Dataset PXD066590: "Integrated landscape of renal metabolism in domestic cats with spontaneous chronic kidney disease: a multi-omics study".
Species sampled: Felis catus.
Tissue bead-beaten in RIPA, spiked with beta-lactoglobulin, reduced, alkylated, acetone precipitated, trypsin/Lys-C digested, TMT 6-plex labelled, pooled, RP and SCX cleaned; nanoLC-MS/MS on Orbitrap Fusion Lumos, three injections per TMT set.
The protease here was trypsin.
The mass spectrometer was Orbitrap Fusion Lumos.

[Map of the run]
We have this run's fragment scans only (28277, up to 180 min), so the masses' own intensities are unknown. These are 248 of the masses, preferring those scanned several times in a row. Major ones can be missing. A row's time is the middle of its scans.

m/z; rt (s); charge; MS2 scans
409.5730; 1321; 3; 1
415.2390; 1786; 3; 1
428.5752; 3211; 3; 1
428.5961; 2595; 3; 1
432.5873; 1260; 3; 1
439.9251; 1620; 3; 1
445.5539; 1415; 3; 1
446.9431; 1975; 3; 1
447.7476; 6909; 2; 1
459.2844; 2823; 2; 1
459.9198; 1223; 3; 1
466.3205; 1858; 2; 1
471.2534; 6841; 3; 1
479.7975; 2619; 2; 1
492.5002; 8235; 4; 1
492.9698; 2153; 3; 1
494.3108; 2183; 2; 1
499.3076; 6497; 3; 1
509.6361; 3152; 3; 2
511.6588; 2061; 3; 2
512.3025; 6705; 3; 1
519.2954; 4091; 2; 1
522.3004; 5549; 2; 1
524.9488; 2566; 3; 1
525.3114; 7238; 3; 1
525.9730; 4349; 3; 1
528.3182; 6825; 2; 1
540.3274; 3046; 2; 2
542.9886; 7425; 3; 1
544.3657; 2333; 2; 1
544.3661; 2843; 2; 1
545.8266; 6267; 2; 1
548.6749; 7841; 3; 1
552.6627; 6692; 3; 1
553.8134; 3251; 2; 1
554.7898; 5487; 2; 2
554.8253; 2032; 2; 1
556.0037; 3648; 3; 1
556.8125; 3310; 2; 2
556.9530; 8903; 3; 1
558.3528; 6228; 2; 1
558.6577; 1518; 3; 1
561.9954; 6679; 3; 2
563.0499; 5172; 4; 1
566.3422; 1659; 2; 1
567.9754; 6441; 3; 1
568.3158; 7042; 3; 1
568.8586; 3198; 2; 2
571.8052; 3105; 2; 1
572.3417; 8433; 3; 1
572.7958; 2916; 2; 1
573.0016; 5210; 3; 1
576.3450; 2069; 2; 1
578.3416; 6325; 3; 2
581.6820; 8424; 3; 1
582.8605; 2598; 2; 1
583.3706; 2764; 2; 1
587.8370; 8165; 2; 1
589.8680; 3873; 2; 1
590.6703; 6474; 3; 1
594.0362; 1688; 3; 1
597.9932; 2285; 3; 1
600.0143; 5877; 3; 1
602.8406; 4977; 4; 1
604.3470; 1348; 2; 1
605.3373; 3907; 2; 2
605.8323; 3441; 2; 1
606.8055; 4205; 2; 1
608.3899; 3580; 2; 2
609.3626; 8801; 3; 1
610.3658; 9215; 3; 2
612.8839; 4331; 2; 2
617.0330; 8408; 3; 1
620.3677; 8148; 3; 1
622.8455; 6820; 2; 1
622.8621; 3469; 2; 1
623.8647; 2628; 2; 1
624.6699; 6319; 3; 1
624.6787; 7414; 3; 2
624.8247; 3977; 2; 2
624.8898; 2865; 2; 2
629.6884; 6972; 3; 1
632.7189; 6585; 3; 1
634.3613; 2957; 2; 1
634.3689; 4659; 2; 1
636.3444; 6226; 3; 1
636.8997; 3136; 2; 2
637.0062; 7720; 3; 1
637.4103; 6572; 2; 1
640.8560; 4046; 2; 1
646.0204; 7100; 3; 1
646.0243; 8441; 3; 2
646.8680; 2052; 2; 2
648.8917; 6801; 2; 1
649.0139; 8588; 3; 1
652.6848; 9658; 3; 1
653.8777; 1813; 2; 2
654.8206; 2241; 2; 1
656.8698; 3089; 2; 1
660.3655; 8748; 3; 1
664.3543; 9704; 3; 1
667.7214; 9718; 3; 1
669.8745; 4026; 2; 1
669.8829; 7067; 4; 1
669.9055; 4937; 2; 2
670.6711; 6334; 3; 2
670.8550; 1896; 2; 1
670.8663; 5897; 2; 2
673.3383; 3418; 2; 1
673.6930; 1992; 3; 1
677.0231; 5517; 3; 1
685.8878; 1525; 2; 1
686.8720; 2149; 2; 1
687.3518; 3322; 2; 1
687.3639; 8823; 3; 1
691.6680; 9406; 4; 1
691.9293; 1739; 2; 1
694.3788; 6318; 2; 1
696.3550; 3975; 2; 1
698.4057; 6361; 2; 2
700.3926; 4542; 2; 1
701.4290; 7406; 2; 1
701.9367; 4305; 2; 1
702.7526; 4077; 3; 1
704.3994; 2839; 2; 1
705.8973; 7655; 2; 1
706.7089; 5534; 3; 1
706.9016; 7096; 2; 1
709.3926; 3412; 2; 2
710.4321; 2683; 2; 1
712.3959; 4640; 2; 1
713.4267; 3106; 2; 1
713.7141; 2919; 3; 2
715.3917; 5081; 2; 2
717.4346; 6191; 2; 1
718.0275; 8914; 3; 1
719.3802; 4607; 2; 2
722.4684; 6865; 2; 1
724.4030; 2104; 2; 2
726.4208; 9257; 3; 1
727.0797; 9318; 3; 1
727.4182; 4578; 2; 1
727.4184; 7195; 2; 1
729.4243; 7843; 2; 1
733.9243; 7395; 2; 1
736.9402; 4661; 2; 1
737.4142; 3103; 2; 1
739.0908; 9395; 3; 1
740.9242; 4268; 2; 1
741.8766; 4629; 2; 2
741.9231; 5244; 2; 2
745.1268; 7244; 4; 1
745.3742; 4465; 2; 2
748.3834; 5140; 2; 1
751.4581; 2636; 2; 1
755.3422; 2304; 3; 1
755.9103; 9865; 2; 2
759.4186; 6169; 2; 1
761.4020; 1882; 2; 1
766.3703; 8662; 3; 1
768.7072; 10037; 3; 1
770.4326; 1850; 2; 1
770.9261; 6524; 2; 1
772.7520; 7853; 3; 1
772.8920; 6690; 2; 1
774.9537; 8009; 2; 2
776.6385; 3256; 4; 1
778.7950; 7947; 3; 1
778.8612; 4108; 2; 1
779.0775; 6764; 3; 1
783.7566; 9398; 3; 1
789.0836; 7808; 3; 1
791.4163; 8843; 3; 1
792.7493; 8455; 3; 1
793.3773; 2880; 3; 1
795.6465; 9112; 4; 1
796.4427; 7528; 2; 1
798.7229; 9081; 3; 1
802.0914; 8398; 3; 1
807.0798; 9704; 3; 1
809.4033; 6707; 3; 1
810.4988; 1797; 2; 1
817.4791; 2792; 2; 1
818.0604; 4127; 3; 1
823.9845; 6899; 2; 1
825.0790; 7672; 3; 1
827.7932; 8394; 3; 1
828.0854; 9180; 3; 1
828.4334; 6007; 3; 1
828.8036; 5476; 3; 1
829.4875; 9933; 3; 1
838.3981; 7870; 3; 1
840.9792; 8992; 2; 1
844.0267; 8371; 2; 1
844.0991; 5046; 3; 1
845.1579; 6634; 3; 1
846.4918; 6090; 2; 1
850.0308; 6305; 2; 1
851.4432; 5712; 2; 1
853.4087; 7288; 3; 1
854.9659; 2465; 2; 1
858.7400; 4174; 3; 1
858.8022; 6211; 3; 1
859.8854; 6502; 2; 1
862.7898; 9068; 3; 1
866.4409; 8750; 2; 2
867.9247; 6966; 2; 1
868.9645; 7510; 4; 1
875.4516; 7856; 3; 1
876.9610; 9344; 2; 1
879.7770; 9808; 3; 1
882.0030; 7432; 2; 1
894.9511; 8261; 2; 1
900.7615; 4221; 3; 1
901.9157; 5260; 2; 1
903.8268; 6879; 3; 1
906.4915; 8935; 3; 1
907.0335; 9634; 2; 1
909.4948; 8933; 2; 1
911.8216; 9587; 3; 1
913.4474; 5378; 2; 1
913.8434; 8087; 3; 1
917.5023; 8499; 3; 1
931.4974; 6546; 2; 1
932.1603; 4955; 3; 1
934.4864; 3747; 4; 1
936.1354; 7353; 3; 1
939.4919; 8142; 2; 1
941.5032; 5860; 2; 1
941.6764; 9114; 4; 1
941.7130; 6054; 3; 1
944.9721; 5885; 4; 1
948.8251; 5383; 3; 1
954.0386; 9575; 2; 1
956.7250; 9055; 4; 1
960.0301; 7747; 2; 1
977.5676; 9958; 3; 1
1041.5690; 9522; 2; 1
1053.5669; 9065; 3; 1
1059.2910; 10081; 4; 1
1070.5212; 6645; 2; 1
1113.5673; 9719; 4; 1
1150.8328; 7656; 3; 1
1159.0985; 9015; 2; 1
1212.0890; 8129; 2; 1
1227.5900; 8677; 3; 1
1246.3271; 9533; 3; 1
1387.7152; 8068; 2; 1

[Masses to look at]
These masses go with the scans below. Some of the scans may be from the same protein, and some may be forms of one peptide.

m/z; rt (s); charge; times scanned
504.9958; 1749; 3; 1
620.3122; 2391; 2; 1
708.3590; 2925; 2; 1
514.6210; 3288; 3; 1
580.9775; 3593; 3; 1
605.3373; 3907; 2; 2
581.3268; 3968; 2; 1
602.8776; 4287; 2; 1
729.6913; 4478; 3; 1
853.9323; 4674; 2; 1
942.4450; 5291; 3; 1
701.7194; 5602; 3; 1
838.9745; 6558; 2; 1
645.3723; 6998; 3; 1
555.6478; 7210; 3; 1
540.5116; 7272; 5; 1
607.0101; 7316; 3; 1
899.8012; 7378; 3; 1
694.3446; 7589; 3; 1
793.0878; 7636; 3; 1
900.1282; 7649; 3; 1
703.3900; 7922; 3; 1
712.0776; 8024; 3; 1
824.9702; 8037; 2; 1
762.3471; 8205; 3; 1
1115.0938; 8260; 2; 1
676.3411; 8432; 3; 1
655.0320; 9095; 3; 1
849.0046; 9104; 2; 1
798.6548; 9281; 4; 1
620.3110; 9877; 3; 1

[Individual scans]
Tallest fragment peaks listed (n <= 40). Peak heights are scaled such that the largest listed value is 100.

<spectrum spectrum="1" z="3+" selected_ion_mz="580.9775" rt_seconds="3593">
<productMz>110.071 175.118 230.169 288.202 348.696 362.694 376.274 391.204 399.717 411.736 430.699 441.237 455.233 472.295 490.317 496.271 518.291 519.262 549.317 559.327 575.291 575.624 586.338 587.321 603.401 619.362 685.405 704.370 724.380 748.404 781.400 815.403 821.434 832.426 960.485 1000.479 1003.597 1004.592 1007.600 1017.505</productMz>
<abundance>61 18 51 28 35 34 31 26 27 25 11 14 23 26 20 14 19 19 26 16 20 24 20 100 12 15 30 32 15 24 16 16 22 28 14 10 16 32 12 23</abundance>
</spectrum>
Peptide: [TMT6plex]-ELFESSTNNNK[TMT6plex]
Confidence: strong
Matched peaks: 376.274 is y1, 490.317 is y2, 472.295 is b2, 619.362 is b3, 748.404 is b4, 230.169 is whole tag

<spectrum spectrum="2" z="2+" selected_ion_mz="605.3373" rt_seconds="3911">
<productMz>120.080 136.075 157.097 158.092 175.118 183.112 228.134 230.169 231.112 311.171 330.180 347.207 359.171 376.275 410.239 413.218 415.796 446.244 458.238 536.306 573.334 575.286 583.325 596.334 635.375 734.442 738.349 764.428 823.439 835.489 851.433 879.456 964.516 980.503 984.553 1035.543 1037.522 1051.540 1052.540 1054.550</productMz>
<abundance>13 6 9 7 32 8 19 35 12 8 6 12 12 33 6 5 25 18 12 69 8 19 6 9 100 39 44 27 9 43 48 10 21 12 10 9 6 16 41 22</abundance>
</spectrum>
Peptide: [TMT6plex]-TDEYLLAR
Confidence: very strong
Matched peaks: 175.118 is y1, 764.428 is y6, 879.456 is y7, 446.244 is b2, 575.286 is b3, 738.349 is b4, 851.433 is b5, 964.516 is b6, 158.092 is y1-NH3, 823.439 is a5, 596.334 is parent-H2O²⁺, 136.075 is imm. Y, 230.169 is whole tag

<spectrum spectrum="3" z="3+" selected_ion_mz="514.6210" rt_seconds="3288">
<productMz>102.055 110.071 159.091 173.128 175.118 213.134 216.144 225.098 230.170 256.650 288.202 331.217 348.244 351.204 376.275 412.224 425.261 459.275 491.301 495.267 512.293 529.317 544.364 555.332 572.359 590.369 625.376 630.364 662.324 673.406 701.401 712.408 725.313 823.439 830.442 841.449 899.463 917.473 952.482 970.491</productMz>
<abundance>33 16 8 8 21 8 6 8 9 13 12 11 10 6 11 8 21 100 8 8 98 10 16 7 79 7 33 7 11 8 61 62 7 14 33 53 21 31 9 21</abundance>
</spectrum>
Peptide: [TMT6plex]-TQLEESISHIR
Confidence: very strong
Matched peaks: 175.118 is y1, 288.202 is y2, 425.261 is y3, 213.134 is y3²⁺, 512.293 is y4, 256.650 is y4²⁺, 625.376 is y5, 712.408 is y6, 841.449 is y7, 970.491 is y8, 331.217 is b1, 459.275 is b2, 572.359 is b3, 701.401 is b4, 830.442 is b5, 917.473 is b6, 495.267 is y4-NH3, 823.439 is y7-H2O, 412.224 is y7-H2O²⁺, 952.482 is y8-H2O, 555.332 is b3-NH3, 899.463 is b6-H2O, 544.364 is a3, 673.406 is a4, 225.098 is int. SH, 102.055 is imm. E, 110.071 is imm. H, 230.170 is whole tag

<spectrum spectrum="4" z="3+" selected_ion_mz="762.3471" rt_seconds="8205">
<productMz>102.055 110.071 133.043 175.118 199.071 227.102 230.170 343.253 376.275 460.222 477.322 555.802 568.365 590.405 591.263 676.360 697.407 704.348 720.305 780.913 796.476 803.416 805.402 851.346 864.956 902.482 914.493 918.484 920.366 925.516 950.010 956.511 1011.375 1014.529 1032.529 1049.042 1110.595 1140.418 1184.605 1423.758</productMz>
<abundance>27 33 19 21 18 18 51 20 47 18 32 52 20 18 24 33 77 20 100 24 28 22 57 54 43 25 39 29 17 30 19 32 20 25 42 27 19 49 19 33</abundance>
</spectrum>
Peptide: [TMT6plex]-DDMEMC[Carbamidomethyl]ELNLEETGLTR
Confidence: very strong
Matched peaks: 175.118 is y1, 676.360 is y6, 805.402 is y7, 918.484 is y8, 1032.529 is y9, 460.222 is b2, 591.263 is b3, 720.305 is b4, 851.346 is b5, 1011.375 is b6, 1140.418 is b7, 102.055 is imm. E, 133.043 is imm. C(cam), 230.170 is whole tag

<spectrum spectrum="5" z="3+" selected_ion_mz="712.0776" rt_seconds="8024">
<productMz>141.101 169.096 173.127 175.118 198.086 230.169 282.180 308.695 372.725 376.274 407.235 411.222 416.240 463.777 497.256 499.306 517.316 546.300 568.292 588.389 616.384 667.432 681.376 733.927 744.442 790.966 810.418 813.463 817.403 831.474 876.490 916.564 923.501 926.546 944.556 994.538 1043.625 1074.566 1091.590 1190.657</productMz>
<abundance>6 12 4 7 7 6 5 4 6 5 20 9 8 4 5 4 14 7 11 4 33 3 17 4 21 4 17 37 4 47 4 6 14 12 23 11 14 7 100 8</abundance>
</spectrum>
Peptide: [TMT6plex]-ISSVQSIVPALEIANAHR
Confidence: very strong
Matched peaks: 175.118 is y1, 497.256 is y4, 568.292 is y5, 681.376 is y6, 810.418 is y7, 923.501 is y8, 994.538 is y9, 1091.590 is y10, 546.300 is y10²⁺, 1190.657 is y11, 517.316 is b3, 616.384 is b4, 744.442 is b5, 831.474 is b6, 944.556 is b7, 1043.625 is b8, 1074.566 is y10-NH3, 499.306 is b3-H2O, 813.463 is b6-H2O, 926.546 is b7-H2O, 588.389 is a4, 916.564 is a7, 141.101 is int. PA-CO, 169.096 is int. PA, 282.180 is int. PAL, 411.222 is int. PALE, 230.169 is whole tag

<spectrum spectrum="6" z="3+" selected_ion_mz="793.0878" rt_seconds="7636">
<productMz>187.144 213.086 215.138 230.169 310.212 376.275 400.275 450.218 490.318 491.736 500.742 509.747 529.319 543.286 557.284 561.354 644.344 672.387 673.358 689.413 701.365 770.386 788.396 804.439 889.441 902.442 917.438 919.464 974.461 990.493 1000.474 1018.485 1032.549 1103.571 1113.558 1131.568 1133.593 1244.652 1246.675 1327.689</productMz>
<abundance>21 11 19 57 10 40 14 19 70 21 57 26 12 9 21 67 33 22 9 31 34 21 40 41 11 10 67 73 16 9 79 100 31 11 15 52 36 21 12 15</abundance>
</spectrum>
Peptide: [TMT6plex]-AVEN[Deamidated]GSETLLTLDDQANK[TMT6plex]
Confidence: very strong
Matched peaks: 376.275 is y1, 490.318 is y2, 561.354 is y3, 689.413 is y4, 804.439 is y5, 919.464 is y6, 1032.549 is y7, 1133.593 is y8, 1246.675 is y9, 400.275 is b2, 529.319 is b3, 644.344 is b4, 701.365 is b5, 788.396 is b6, 917.438 is b7, 1018.485 is b8, 1131.568 is b9, 1244.652 is b10, 672.387 is y4-NH3, 902.442 is y6-NH3, 770.386 is b6-H2O, 1000.474 is b8-H2O, 1113.558 is b9-H2O, 1327.689 is b11-H2O, 889.441 is a7, 990.493 is a8, 1103.571 is a9, 187.144 is int. TL-CO, 215.138 is int. TL, 230.169 is whole tag

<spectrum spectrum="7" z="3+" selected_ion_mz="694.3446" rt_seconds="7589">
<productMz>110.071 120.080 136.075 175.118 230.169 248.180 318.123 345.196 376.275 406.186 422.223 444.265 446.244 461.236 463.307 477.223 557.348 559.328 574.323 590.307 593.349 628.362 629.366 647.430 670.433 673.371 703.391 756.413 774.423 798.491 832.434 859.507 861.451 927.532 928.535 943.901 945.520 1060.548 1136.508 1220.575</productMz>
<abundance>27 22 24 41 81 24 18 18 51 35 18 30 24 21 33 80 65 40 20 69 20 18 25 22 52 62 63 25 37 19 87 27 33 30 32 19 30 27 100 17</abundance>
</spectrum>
Peptide: [TMT6plex]-DTINTSC[Carbamidomethyl]DIELLAAC[Carbamidomethyl]R
Confidence: very strong
Matched peaks: 175.118 is y1, 406.186 is y3, 477.223 is y4, 590.307 is y5, 703.391 is y6, 832.434 is y7, 945.520 is y8, 1060.548 is y9, 1220.575 is y10, 345.196 is b1, 446.244 is b2, 559.328 is b3, 673.371 is b4, 774.423 is b5, 861.451 is b6, 1136.508 is b8, 318.123 is y2-NH3, 756.413 is b5-H2O, 230.169 is whole tag

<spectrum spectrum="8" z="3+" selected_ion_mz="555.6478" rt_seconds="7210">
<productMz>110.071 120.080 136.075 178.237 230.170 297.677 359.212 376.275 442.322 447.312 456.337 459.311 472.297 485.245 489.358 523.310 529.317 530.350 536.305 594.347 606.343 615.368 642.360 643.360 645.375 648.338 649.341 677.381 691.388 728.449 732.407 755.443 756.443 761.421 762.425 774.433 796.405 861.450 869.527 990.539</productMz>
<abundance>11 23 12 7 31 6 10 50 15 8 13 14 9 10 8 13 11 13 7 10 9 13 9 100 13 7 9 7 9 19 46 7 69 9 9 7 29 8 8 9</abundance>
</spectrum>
Peptide: [TMT6plex]-EIGNIISDAM[Oxidation]K[TMT6plex]
Confidence: very strong
Matched peaks: 376.275 is y1, 523.310 is y2, 594.347 is y3, 297.677 is y3²⁺, 796.405 is y5, 359.212 is b1, 472.297 is b2, 529.317 is b3, 643.360 is b4, 756.443 is b5, 869.527 is b6, 459.311 is y2-CH4SO, 530.350 is y3-CH4SO, 645.375 is y4-CH4SO, 732.407 is y5-CH4SO, 615.368 is a4, 728.449 is a5, 230.170 is whole tag

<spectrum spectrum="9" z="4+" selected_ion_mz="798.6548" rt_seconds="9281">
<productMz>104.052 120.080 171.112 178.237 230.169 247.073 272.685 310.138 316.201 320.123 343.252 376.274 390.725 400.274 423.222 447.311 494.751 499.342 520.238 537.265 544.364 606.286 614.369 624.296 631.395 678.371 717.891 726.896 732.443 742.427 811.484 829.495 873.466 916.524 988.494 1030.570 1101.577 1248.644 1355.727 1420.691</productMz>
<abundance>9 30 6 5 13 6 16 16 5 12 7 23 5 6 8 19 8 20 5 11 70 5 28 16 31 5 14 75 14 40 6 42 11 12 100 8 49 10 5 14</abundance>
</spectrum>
Peptide: [TMT6plex]-LGVDQMDLFGDMSTPPDLNSPTSPAK[TMT6plex]
Confidence: very strong
Matched peaks: 376.274 is y1, 447.311 is y2, 544.364 is y3, 272.685 is y3²⁺, 631.395 is y4, 316.201 is y4²⁺, 732.443 is y5, 829.495 is y6, 916.524 is y7, 1030.570 is y8, 1355.727 is y11, 678.371 is y11²⁺, 726.896 is y12²⁺, 343.252 is b1, 400.274 is b2, 499.342 is b3, 614.369 is b4, 742.427 is b5, 873.466 is b6, 988.494 is b7, 1101.577 is b8, 1248.644 is b9, 1420.691 is b11, 811.484 is y6-H2O, 717.891 is y12-H2O²⁺, 247.073 is int. MD, 310.138 is int. PPD, 320.123 is int. FGD, 423.222 is int. PPDL, 537.265 is int. PPDLN, 624.296 is int. PPDLNS, 104.052 is imm. M, 120.080 is imm. F, 230.169 is whole tag

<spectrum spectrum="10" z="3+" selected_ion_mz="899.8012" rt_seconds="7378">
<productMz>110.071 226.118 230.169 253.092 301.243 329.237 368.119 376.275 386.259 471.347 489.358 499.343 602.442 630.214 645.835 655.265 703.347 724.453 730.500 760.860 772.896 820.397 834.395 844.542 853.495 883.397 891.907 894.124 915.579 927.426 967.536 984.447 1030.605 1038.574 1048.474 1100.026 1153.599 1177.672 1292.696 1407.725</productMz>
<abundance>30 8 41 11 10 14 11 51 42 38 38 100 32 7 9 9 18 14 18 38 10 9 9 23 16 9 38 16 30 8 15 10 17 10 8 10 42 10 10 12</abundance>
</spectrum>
Peptide: [TMT6plex]-VGIPQENADHDDFDANQLLK[TMT6plex]
Confidence: very strong
Matched peaks: 376.275 is y1, 489.358 is y2, 602.442 is y3, 730.500 is y4, 844.542 is y5, 915.579 is y6, 1030.605 is y7, 1177.672 is y8, 1292.696 is y9, 1407.725 is y10, 772.896 is y11²⁺, 1100.026 is y17²⁺, 329.237 is b1, 386.259 is b2, 499.343 is b3, 724.453 is b5, 853.495 is b6, 967.536 is b7, 1038.574 is b8, 1153.599 is b9, 645.835 is b10²⁺, 703.347 is b11²⁺, 760.860 is b12²⁺, 834.395 is b13²⁺, 891.907 is b14²⁺, 927.426 is b15²⁺, 984.447 is b16²⁺, 1048.474 is b17²⁺, 883.397 is b14-NH3²⁺, 301.243 is a1, 471.347 is a3, 894.124 is parent-NH3³⁺, 226.118 is int. PQ, 253.092 is int. DH, 368.119 is int. DHD, 655.265 is int. PQENAD, 110.071 is imm. H, 230.169 is whole tag

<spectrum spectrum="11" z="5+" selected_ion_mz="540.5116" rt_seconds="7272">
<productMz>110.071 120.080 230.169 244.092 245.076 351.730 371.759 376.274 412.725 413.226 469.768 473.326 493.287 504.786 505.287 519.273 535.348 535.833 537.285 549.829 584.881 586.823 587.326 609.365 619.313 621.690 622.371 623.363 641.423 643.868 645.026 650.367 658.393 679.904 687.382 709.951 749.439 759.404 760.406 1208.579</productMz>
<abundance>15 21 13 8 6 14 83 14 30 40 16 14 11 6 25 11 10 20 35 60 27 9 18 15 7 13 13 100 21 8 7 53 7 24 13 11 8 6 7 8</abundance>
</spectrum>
Peptide: [TMT6plex]-GYSLVSGGTDNHLVLVDLRPK[TMT6plex]
Confidence: very strong
Matched peaks: 376.274 is y1, 473.326 is y2, 371.759 is y4²⁺, 535.348 is y7²⁺, 584.881 is y8²⁺, 641.423 is y9²⁺, 709.951 is y10²⁺, 621.690 is y15³⁺, 537.285 is b3, 650.367 is b4, 749.439 is b5, 519.273 is b3-H2O, 622.371 is a4, 110.071 is imm. H, 230.169 is whole tag

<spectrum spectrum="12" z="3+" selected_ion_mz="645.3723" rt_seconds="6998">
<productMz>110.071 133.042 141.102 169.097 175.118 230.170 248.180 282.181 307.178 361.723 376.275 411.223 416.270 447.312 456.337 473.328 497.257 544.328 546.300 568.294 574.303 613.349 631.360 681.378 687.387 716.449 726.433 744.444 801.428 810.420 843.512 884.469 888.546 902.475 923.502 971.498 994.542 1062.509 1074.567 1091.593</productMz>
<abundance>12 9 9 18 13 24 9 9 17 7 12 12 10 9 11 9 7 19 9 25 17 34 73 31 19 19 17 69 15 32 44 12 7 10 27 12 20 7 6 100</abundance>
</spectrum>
Relative to scan 5, the neutral mass is about 200.12 Da lighter. Shared peaks include that scan's y4, y5, y6, y7, y8, y9, y10 and y10²⁺. Shifted by that mass: scan 5's b4 to 416.270 (b2 here), b5 to 544.328 (b3 here), b6 to 631.360 (b4 here), b7 to 744.444 (b5 here), b8 to 843.512 (b6 here).
Peptide: [TMT6plex]-SVQSIVPALEIANAHR
Confidence: very strong
Matched peaks: 175.118 is y1, 497.257 is y4, 568.294 is y5, 681.378 is y6, 810.420 is y7, 923.502 is y8, 994.542 is y9, 1091.593 is y10, 546.300 is y10²⁺, 416.270 is b2, 544.328 is b3, 631.360 is b4, 744.444 is b5, 843.512 is b6, 1074.567 is y10-NH3, 613.349 is b4-H2O, 726.433 is b5-H2O, 716.449 is a5, 141.102 is int. PA-CO, 169.097 is int. PA, 282.181 is int. PAL, 411.223 is int. PALE, 110.071 is imm. H, 230.170 is whole tag

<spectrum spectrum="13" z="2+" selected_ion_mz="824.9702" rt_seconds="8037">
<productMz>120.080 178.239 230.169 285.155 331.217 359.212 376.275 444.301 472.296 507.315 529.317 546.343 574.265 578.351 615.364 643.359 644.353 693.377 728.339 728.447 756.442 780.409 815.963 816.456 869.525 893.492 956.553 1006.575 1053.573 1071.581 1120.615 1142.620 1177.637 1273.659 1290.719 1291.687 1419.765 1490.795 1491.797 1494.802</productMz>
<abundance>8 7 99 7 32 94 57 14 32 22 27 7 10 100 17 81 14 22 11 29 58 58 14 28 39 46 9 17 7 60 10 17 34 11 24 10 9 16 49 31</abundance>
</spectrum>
Relative to scan 8, the neutral mass is about 16.00 Da lighter. Shared peaks include scan 8's b1, b2, b3, b4, b5, b6 and y1. Moved by the same mass: that scan's y2 to 507.315, y3 to 578.351, y5 to 780.409.
Peptide: [TMT6plex]-EIGNIISDAMK[TMT6plex]
Confidence: very strong
Matched peaks: 376.275 is y1, 507.315 is y2, 578.351 is y3, 693.377 is y4, 780.409 is y5, 893.492 is y6, 1006.575 is y7, 1120.615 is y8, 1177.637 is y9, 1290.719 is y10, 359.212 is b1, 472.296 is b2, 529.317 is b3, 643.359 is b4, 756.442 is b5, 869.525 is b6, 956.553 is b7, 1071.581 is b8, 1142.620 is b9, 1273.659 is b10, 1053.573 is b8-H2O, 331.217 is a1, 444.301 is a2, 615.364 is a4, 728.447 is a5, 815.963 is parent-H2O²⁺, 816.456 is parent-NH3²⁺, 285.155 is int. IGN, 230.169 is whole tag

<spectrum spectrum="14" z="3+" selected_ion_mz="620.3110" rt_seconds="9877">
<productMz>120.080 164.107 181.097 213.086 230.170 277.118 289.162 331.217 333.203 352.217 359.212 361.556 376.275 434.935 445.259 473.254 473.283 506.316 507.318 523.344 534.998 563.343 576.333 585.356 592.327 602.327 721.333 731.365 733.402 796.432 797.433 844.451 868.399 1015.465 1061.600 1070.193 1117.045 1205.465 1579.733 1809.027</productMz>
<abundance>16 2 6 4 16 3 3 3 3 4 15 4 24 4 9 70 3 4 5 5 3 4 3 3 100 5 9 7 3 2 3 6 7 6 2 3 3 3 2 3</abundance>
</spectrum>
Peptide: [TMT6plex]-N[Deamidated]NFDFFIEEALGGR
Confidence: weak
Runners-up: [TMT6plex]-NN[Deamidated]FDFFIEEALGGR - weak
Too few site-determining ions to place the modification firmly.
Matched peaks for the leading candidate: 289.162 is y3, 473.283 is y5, 602.327 is y6, 731.365 is y7, 844.451 is y8, 721.333 is b4, 868.399 is b5, 1015.465 is b6, 120.080 is imm. F, 230.170 is whole tag

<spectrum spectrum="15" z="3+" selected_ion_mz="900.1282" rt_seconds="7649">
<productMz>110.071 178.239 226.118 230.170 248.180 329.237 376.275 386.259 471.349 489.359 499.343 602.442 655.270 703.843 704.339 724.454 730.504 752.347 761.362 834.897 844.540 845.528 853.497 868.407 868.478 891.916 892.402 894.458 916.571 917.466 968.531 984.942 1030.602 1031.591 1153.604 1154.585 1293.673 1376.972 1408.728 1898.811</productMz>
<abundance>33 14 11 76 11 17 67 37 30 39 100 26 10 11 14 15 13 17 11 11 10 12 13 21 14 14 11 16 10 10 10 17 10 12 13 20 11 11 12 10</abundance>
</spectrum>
Compared with scan 10, this peptide measures about 0.98 Da heavier. Recurring here: that scan's b5, b6, b9, b14²⁺, y1, y2, y3 and y4. Moved by the same mass, divided by the ion's charge: scan 10's b16²⁺ to 984.942, y5 to 845.528, y6 to 916.571, y7 to 1031.591.
Peptide: [TMT6plex]-VGIPQENADHDDFDAN[Deamidated]QLLK[TMT6plex]
Confidence: weak
Runners-up: [TMT6plex]-VGIPQEN[Deamidated]ADHDDFDANQLLK[TMT6plex] - weak
Too few site-determining ions to place the modification firmly.
Matched peaks for the leading candidate: 376.275 is y1, 489.359 is y2, 602.442 is y3, 730.504 is y4, 845.528 is y5, 916.571 is y6, 1031.591 is y7, 329.237 is b1, 386.259 is b2, 499.343 is b3, 724.454 is b5, 853.497 is b6, 1153.604 is b9, 891.916 is b14²⁺, 984.942 is b16²⁺, 752.347 is b12-NH3²⁺, 471.349 is a3, 894.458 is parent-NH3³⁺, 226.118 is int. PQ, 655.270 is int. PQENAD, 110.071 is imm. H, 230.170 is whole tag

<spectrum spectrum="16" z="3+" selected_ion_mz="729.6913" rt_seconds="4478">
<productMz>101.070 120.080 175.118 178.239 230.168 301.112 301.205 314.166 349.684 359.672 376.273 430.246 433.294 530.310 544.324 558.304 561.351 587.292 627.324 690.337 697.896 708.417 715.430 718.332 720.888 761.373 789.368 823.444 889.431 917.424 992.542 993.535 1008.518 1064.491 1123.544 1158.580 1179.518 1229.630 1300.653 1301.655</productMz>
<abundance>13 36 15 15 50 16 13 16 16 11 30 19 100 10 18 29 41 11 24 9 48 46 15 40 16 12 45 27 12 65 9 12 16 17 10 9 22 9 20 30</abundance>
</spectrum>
Peptide: [TMT6plex]-AEQC[Carbamidomethyl]AQFDGQDFQGK[TMT6plex]
Confidence: very strong
Matched peaks: 376.273 is y1, 433.294 is y2, 561.351 is y3, 708.417 is y4, 823.444 is y5, 1008.518 is y7, 1123.544 is y8, 301.205 is b1, 430.246 is b2, 558.304 is b3, 718.332 is b4, 789.368 is b5, 917.424 is b6, 1064.491 is b7, 1179.518 is b8, 544.324 is y3-NH3, 530.310 is a3, 690.337 is a4, 761.373 is a5, 889.431 is a6, 301.112 is int. DGQ, 101.070 is imm. Q, 120.080 is imm. F, 230.168 is whole tag

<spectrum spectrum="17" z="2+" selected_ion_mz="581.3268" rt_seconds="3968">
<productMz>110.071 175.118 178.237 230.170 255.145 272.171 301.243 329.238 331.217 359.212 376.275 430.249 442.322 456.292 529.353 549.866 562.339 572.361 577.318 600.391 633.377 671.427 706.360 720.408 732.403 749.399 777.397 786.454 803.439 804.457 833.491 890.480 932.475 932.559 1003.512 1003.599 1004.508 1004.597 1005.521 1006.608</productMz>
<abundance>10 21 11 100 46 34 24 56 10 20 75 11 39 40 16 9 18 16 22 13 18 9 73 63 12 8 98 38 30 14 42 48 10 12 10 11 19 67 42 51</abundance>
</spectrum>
Peptide: [TMT6plex]-EAFEAIPR
Confidence: very strong
Matched peaks: 175.118 is y1, 272.171 is y2, 456.292 is y4, 732.403 is y6, 803.439 is y7, 359.212 is b1, 430.249 is b2, 577.318 is b3, 706.360 is b4, 777.397 is b5, 890.480 is b6, 255.145 is y2-NH3, 331.217 is a1, 749.399 is a5, 230.170 is whole tag

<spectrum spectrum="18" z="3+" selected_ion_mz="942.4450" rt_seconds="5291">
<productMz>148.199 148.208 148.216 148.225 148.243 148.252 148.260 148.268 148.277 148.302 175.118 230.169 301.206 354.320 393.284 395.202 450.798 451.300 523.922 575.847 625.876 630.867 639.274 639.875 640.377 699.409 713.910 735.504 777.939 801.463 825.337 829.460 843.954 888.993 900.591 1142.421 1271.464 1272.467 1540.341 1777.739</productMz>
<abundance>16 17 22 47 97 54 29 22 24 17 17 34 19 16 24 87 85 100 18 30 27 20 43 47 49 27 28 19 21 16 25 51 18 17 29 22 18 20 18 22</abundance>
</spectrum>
Peptide: [TMT6plex]-K[TMT6plex]VVDYSQ[Deamidated]FQESDDADEDYGR
Confidence: weak
Runners-up: [TMT6plex]-K[TMT6plex]VVDYSQFQ[Deamidated]ESDDADEDYGR - weak
Too few site-determining ions to place the modification firmly.
Matched peaks for the leading candidate: 175.118 is y1, 395.202 is y3, 639.274 is y5, 825.337 is y7, 1142.421 is y10, 1271.464 is y11, 393.284 is b3²⁺, 900.591 is b4, 450.798 is b4²⁺, 575.847 is b6²⁺, 640.377 is b7²⁺, 713.910 is b8²⁺, 777.939 is b9²⁺, 230.169 is whole tag, 1272.467 is y11 isotope

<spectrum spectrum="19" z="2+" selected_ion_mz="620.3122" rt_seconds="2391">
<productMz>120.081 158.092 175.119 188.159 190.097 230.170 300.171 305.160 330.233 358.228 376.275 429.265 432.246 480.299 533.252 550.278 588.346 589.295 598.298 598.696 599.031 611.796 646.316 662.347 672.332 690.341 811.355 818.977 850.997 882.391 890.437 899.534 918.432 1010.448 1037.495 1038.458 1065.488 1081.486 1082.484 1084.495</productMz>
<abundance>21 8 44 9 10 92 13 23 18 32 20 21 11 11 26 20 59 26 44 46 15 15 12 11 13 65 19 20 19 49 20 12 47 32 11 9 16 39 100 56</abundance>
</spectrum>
Peptide: [TMT6plex]-QAC[Carbamidomethyl]TPMFR
Confidence: very strong
Matched peaks: 175.119 is y1, 550.278 is y4, 811.355 is y6, 882.391 is y7, 358.228 is b1, 429.265 is b2, 589.295 is b3, 690.341 is b4, 918.432 is b6, 158.092 is y1-NH3, 305.160 is y2-NH3, 533.252 is y4-NH3, 672.332 is b4-H2O, 330.233 is a1, 662.347 is a4, 890.437 is a6, 611.796 is parent-NH3²⁺, 120.081 is imm. F, 230.170 is whole tag

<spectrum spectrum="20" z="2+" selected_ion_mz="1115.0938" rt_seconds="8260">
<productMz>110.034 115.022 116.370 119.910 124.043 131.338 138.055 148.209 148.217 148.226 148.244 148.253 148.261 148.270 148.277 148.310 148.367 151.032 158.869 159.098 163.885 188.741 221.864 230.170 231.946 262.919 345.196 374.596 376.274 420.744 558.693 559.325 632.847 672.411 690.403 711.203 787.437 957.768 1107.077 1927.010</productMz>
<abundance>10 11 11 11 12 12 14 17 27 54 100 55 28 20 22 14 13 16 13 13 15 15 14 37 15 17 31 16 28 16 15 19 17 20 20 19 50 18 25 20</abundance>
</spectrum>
Peptide: [TMT6plex]-DLTLDQAYGYAVENAK[TMT6plex]
Confidence: strong
Matched peaks: 376.274 is y1, 345.196 is b1, 559.325 is b3, 672.411 is b4, 787.437 is b5, 230.170 is whole tag

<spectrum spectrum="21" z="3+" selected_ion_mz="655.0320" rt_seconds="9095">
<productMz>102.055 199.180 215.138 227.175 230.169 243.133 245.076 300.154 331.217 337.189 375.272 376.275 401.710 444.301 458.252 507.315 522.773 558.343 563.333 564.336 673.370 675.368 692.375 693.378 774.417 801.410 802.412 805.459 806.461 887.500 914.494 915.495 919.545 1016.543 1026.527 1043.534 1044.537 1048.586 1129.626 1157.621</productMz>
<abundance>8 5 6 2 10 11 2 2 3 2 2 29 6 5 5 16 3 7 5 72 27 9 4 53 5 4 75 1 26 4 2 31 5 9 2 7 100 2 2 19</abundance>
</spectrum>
Peptide: [TMT6plex]-TLNDELEIIEGMK[TMT6plex]
Confidence: very strong
Matched peaks: 376.275 is y1, 507.315 is y2, 564.336 is y3, 693.378 is y4, 806.461 is y5, 919.545 is y6, 1048.586 is y7, 331.217 is b1, 444.301 is b2, 558.343 is b3, 673.370 is b4, 802.412 is b5, 915.495 is b6, 1044.537 is b7, 1157.621 is b8, 675.368 is y4-H2O, 1026.527 is b7-H2O, 774.417 is a5, 887.500 is a6, 1016.543 is a7, 1129.626 is a8, 199.180 is int. II-CO, 215.138 is int. EL-CO, 227.175 is int. II, 243.133 is int. EL, 245.076 is int. DE, 300.154 is int. IEG, 102.055 is imm. E, 230.169 is whole tag

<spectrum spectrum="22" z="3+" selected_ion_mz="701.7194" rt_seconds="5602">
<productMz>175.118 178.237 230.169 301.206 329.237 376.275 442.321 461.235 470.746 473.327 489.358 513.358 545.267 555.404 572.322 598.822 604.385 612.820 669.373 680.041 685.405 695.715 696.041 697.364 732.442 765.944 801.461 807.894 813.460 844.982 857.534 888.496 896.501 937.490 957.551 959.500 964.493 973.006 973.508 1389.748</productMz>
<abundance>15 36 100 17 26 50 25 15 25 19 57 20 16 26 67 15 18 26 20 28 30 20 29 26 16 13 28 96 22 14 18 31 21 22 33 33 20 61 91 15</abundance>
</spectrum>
Peptide: [TMT6plex]-AC[Carbamidomethyl]PRPEGLNFQDLK[TMT6plex]
Confidence: very strong
Matched peaks: 376.275 is y1, 489.358 is y2, 604.385 is y3, 732.442 is y4, 1389.748 is y10, 301.206 is b1, 461.235 is b2, 470.746 is b6²⁺, 612.820 is b9²⁺, 807.894 is b12²⁺, 697.364 is b4-NH3, 695.715 is parent-H2O³⁺, 696.041 is parent-NH3³⁺, 230.169 is whole tag

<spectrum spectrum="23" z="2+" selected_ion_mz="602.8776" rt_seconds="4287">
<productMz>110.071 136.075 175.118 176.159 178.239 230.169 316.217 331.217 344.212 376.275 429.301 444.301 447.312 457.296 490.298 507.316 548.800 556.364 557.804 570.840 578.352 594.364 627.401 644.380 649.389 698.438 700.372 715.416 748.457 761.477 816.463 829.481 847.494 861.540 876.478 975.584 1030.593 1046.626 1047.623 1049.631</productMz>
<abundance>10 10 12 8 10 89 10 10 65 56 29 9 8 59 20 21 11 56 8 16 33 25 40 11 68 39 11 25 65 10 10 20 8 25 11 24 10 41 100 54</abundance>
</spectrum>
Peptide: [TMT6plex]-NIVAAMK[TMT6plex]
Confidence: very strong
Matched peaks: 376.275 is y1, 507.316 is y2, 578.352 is y3, 649.389 is y4, 748.457 is y5, 861.540 is y6, 344.212 is b1, 457.296 is b2, 556.364 is b3, 627.401 is b4, 698.438 is b5, 829.481 is b6, 316.217 is a1, 429.301 is a2, 594.364 is parent-NH3²⁺, 230.169 is whole tag

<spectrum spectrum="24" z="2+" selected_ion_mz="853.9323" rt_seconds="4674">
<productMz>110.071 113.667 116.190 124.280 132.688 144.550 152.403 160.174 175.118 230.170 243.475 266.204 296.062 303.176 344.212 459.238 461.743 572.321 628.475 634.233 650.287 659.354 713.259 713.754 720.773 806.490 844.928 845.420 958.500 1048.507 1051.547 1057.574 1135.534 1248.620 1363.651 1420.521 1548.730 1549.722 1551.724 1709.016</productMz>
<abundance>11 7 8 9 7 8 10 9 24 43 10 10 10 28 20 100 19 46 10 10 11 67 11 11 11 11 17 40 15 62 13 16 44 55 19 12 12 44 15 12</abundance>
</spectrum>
Peptide: [TMT6plex]-NDLSPTTVMSEGAR
Confidence: very strong
Matched peaks: 175.118 is y1, 303.176 is y3, 650.287 is y6, 1048.507 is y10, 1135.534 is y11, 1248.620 is y12, 1363.651 is y13, 344.212 is b1, 459.238 is b2, 572.321 is b3, 659.354 is b4, 958.500 is b7, 1057.574 is b8, 844.928 is parent-H2O²⁺, 845.420 is parent-NH3²⁺, 230.170 is whole tag

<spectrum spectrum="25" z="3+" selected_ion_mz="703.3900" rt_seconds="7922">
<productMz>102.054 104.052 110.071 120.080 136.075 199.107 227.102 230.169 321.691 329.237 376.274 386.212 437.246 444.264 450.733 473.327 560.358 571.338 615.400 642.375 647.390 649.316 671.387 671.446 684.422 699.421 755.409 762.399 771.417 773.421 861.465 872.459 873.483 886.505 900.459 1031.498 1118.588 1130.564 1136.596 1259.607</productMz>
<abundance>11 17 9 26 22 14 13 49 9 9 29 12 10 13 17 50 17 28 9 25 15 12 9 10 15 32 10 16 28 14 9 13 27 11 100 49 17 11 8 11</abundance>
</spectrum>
Peptide: [TMT6plex]-VN[Deamidated]ELSLYSVPESPSK[TMT6plex]
Confidence: strong
Matched peaks: 376.274 is y1, 560.358 is y3, 647.390 is y4, 873.483 is y6, 437.246 is y6²⁺, 329.237 is b1, 444.264 is b2, 773.421 is b5, 886.505 is b6, 1136.596 is b8, 755.409 is b5-H2O, 1118.588 is b8-H2O, 102.054 is imm. E, 136.075 is imm. Y, 230.169 is whole tag

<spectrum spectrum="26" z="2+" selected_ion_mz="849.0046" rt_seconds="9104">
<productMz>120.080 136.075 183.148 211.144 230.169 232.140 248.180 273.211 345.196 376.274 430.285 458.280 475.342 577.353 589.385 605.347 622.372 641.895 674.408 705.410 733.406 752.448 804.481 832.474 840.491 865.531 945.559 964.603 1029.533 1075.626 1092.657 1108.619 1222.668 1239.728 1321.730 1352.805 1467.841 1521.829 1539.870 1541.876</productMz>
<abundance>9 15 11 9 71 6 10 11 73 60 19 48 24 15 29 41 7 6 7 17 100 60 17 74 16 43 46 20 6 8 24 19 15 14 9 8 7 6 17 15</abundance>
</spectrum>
Peptide: [TMT6plex]-DLFQVIYNVK[TMT6plex]
Confidence: very strong
Matched peaks: 376.274 is y1, 475.342 is y2, 589.385 is y3, 752.448 is y4, 865.531 is y5, 964.603 is y6, 1092.657 is y7, 1239.728 is y8, 1352.805 is y9, 345.196 is b1, 458.280 is b2, 605.347 is b3, 733.406 is b4, 832.474 is b5, 945.559 is b6, 1108.619 is b7, 1222.668 is b8, 1321.730 is b9, 1075.626 is y7-NH3, 430.285 is a2, 577.353 is a3, 705.410 is a4, 804.481 is a5, 840.491 is parent-NH3²⁺, 120.080 is imm. F, 136.075 is imm. Y, 230.169 is whole tag

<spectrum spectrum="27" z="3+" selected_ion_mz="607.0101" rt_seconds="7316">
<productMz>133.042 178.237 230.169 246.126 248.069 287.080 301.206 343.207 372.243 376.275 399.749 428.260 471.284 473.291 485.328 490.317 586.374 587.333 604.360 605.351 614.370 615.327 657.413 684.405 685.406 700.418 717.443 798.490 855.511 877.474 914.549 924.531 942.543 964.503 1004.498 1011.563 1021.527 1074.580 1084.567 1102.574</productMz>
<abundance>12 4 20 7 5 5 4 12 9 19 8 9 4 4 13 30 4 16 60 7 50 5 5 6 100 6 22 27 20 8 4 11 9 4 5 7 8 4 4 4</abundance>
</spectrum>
Peptide: [TMT6plex]-AALEALGSC[Carbamidomethyl]LNNK[TMT6plex]
Confidence: very strong
Matched peaks: 376.275 is y1, 490.317 is y2, 604.360 is y3, 717.443 is y4, 877.474 is y5, 964.503 is y6, 1021.527 is y7, 301.206 is b1, 372.243 is b2, 485.328 is b3, 614.370 is b4, 685.406 is b5, 798.490 is b6, 855.511 is b7, 942.543 is b8, 1102.574 is b9, 473.291 is y2-NH3, 587.333 is y3-NH3, 700.418 is y4-NH3, 1004.498 is y7-NH3, 924.531 is b8-H2O, 1084.567 is b9-H2O, 586.374 is a4, 657.413 is a5, 914.549 is a8, 1074.580 is a9, 248.069 is int. SC[Carbamidomethyl], 133.042 is imm. C(cam), 230.169 is whole tag

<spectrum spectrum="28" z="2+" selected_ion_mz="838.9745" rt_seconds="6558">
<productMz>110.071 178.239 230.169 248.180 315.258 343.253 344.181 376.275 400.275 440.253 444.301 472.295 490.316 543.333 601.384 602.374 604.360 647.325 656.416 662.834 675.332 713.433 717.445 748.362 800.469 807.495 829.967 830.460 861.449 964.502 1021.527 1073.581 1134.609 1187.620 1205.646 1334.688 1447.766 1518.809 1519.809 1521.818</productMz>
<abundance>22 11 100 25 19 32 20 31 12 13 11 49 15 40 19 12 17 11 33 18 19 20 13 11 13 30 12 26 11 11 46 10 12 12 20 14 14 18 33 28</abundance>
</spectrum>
Against scan 27, this peptide measures about 142.07 Da lighter. The peaks in common include scan 27's y1, y2, y3, y4, y6 and y7. Moved by the same mass: scan 27's b3 to 343.253 (b1 here), b4 to 472.295 (b2 here), b5 to 543.333 (b3 here), b6 to 656.416 (b4 here), b7 to 713.433 (b5 here).
Peptide: [TMT6plex]-LEALGSC[Carbamidomethyl]LNNK[TMT6plex]
Confidence: very strong
Matched peaks: 376.275 is y1, 490.316 is y2, 604.360 is y3, 717.445 is y4, 964.502 is y6, 1021.527 is y7, 1134.609 is y8, 1205.646 is y9, 1334.688 is y10, 343.253 is b1, 472.295 is b2, 543.333 is b3, 656.416 is b4, 713.433 is b5, 800.469 is b6, 1073.581 is b8, 1187.620 is b9, 315.258 is a1, 444.301 is a2, 829.967 is parent-H2O²⁺, 830.460 is parent-NH3²⁺, 230.169 is whole tag

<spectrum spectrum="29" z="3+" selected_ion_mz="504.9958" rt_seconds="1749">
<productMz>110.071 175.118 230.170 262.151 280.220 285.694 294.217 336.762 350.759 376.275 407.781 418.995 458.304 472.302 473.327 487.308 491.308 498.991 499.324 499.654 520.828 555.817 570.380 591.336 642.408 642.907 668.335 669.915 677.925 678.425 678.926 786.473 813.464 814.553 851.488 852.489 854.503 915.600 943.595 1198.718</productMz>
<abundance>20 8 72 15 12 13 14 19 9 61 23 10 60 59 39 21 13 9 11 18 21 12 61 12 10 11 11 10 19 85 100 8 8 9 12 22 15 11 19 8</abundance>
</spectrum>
Peptide: [TMT6plex]-K[TMT6plex]INEPPK[TMT6plex]
Confidence: very strong
Matched peaks: 376.275 is y1, 473.327 is y2, 570.380 is y3, 285.694 is y3²⁺, 813.464 is y5, 294.217 is b1²⁺, 350.759 is b2²⁺, 814.553 is b3, 407.781 is b3²⁺, 943.595 is b4, 472.302 is b4²⁺, 520.828 is b5²⁺, 915.600 is a4, 498.991 is parent-H2O³⁺, 230.170 is whole tag, 499.324 is parent-H2O³⁺ isotope

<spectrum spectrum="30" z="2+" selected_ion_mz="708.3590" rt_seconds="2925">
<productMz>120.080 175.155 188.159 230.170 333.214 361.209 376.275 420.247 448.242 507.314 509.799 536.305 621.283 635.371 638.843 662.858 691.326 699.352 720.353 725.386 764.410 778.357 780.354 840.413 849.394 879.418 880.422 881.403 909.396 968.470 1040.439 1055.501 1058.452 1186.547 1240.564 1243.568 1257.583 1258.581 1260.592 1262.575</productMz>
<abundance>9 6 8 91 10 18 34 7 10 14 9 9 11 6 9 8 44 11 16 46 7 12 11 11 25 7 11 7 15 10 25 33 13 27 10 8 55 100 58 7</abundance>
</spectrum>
Peptide: [TMT6plex]-MSQDSMMK[TMT6plex]
Confidence: very strong
Matched peaks: 376.275 is y1, 507.314 is y2, 725.386 is y4, 840.413 is y5, 968.470 is y6, 1055.501 is y7, 361.209 is b1, 448.242 is b2, 691.326 is b4, 778.357 is b5, 909.396 is b6, 1040.439 is b7, 333.214 is a1, 420.247 is a2, 881.403 is a6, 699.352 is parent-H2O²⁺, 230.170 is whole tag

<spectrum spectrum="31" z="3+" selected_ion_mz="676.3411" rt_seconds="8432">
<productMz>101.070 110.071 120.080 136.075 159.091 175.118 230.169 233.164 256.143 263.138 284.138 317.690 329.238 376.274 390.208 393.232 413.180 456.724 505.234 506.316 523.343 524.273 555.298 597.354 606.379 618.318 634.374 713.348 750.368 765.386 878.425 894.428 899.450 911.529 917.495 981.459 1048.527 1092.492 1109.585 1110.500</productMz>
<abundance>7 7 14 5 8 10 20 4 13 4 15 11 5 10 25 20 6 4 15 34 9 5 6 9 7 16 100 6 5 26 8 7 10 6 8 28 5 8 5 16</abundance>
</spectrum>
Peptide: [TMT6plex]-YIQPWESEFIDSQR
Confidence: very strong
Matched peaks: 175.118 is y1, 390.208 is y3, 505.234 is y4, 618.318 is y5, 765.386 is y6, 894.428 is y7, 981.459 is y8, 1110.500 is y9, 393.232 is b1, 506.316 is b2, 634.374 is b3, 1092.492 is y9-H2O, 606.379 is a3, 256.143 is int. PW-CO, 284.138 is int. PW, 413.180 is int. PWE, 101.070 is imm. Q, 120.080 is imm. F, 136.075 is imm. Y, 159.091 is imm. W, 230.169 is whole tag

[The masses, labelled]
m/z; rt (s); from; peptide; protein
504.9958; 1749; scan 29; [TMT6plex]-K[TMT6plex]INEPPK[TMT6plex]; DAB2
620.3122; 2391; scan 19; [TMT6plex]-QAC[Carbamidomethyl]TPMFR; SHMT2
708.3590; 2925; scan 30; [TMT6plex]-MSQDSMMK[TMT6plex]; DAB2
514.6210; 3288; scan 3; [TMT6plex]-TQLEESISHIR; APOO
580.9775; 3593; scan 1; [TMT6plex]-ELFESSTNNNK[TMT6plex]; MYO6
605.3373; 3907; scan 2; [TMT6plex]-TDEYLLAR; DAB2
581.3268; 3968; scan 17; [TMT6plex]-EAFEAIPR; CCT8
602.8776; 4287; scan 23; [TMT6plex]-NIVAAMK[TMT6plex]; BLVRB
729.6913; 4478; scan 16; [TMT6plex]-AEQC[Carbamidomethyl]AQFDGQDFQGK[TMT6plex]; PAPLN
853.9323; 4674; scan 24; [TMT6plex]-NDLSPTTVMSEGAR; BLVRB
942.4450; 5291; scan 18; [TMT6plex]-K[TMT6plex]VVDYSQ[Deamidated]FQESDDADEDYGR (site uncertain); NUCKS1
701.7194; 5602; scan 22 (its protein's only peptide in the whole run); [TMT6plex]-AC[Carbamidomethyl]PRPEGLNFQDLK[TMT6plex]; RPA2 (rests on one peptide)
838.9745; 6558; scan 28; [TMT6plex]-LEALGSC[Carbamidomethyl]LNNK[TMT6plex]; SHMT2
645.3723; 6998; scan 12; [TMT6plex]-SVQSIVPALEIANAHR; 60 kDa heat shock protein, mitochondrial (A0ABI7YC12)
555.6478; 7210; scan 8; [TMT6plex]-EIGNIISDAM[Oxidation]K[TMT6plex]; 60 kDa heat shock protein, mitochondrial (A0ABI7YC12)
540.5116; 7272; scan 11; [TMT6plex]-GYSLVSGGTDNHLVLVDLRPK[TMT6plex]; SHMT2
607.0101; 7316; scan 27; [TMT6plex]-AALEALGSC[Carbamidomethyl]LNNK[TMT6plex]; SHMT2
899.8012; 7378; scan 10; [TMT6plex]-VGIPQENADHDDFDANQLLK[TMT6plex]; DAB2
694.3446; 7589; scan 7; [TMT6plex]-DTINTSC[Carbamidomethyl]DIELLAAC[Carbamidomethyl]R; MYO6
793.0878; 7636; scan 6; [TMT6plex]-AVEN[Deamidated]GSETLLTLDDQANK[TMT6plex]; DAB2
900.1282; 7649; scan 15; [TMT6plex]-VGIPQENADHDDFDAN[Deamidated]QLLK[TMT6plex] (site uncertain); DAB2
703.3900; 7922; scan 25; [TMT6plex]-VN[Deamidated]ELSLYSVPESPSK[TMT6plex]; APOO
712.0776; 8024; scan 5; [TMT6plex]-ISSVQSIVPALEIANAHR; 60 kDa heat shock protein, mitochondrial (A0ABI7YC12)
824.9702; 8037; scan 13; [TMT6plex]-EIGNIISDAMK[TMT6plex]; 60 kDa heat shock protein, mitochondrial (A0ABI7YC12)
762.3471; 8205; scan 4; [TMT6plex]-DDMEMC[Carbamidomethyl]ELNLEETGLTR; MYO6
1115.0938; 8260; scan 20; [TMT6plex]-DLTLDQAYGYAVENAK[TMT6plex]; WARS1
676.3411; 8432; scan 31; [TMT6plex]-YIQPWESEFIDSQR; PRPF8
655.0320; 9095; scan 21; [TMT6plex]-TLNDELEIIEGMK[TMT6plex]; 60 kDa heat shock protein, mitochondrial (A0ABI7YC12)
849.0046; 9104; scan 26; [TMT6plex]-DLFQVIYNVK[TMT6plex]; DAB2
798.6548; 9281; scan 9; [TMT6plex]-LGVDQMDLFGDMSTPPDLNSPTSPAK[TMT6plex]; DAB2
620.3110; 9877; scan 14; [TMT6plex]-N[Deamidated]NFDFFIEEALGGR (site uncertain); a variant or close relative of UGT3A2

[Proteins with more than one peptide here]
- Scans 1, 4 and 7: 3 peptides of Unconventional myosin-VI (MYO6, A0ABI7XDY8). These scans cover residues 619-629, 1096-1111 and 1231-1247 of its 1294 residues.
- Scans 2, 6, 9, 10, 15, 26, 29 and 30: 7 peptides of PID domain-containing protein (DAB2, A0ABI8A4V7). These scans cover residues 35-42, 68-75, 164-173, 188-205, 208-233 and 472-498 of its 551 residues.
- Scans 3 and 25: 2 peptides of MICOS complex subunit (APOO, A0ABI7VXA9). These scans cover residues 55-69 and 76-86 of its 216 residues.
- Scans 5, 8, 12, 13 and 21: 4 peptides of 60 kDa heat shock protein, mitochondrial (A0ABI7YC12). These scans cover residues 181-191, 196-208 and 241-258 of its 563 residues.
- Scans 11, 19, 27 and 28: 4 peptides of Serine hydroxymethyltransferase (SHMT2, A0ABI7YGU1). These scans cover residues 411-423, 669-676 and 697-717 of its 832 residues.
- Scans 23 and 24: 2 peptides of NAD(P)-binding domain-containing protein (BLVRB, A0ABI8AMX9). These scans cover residues 101-121 of its 228 residues.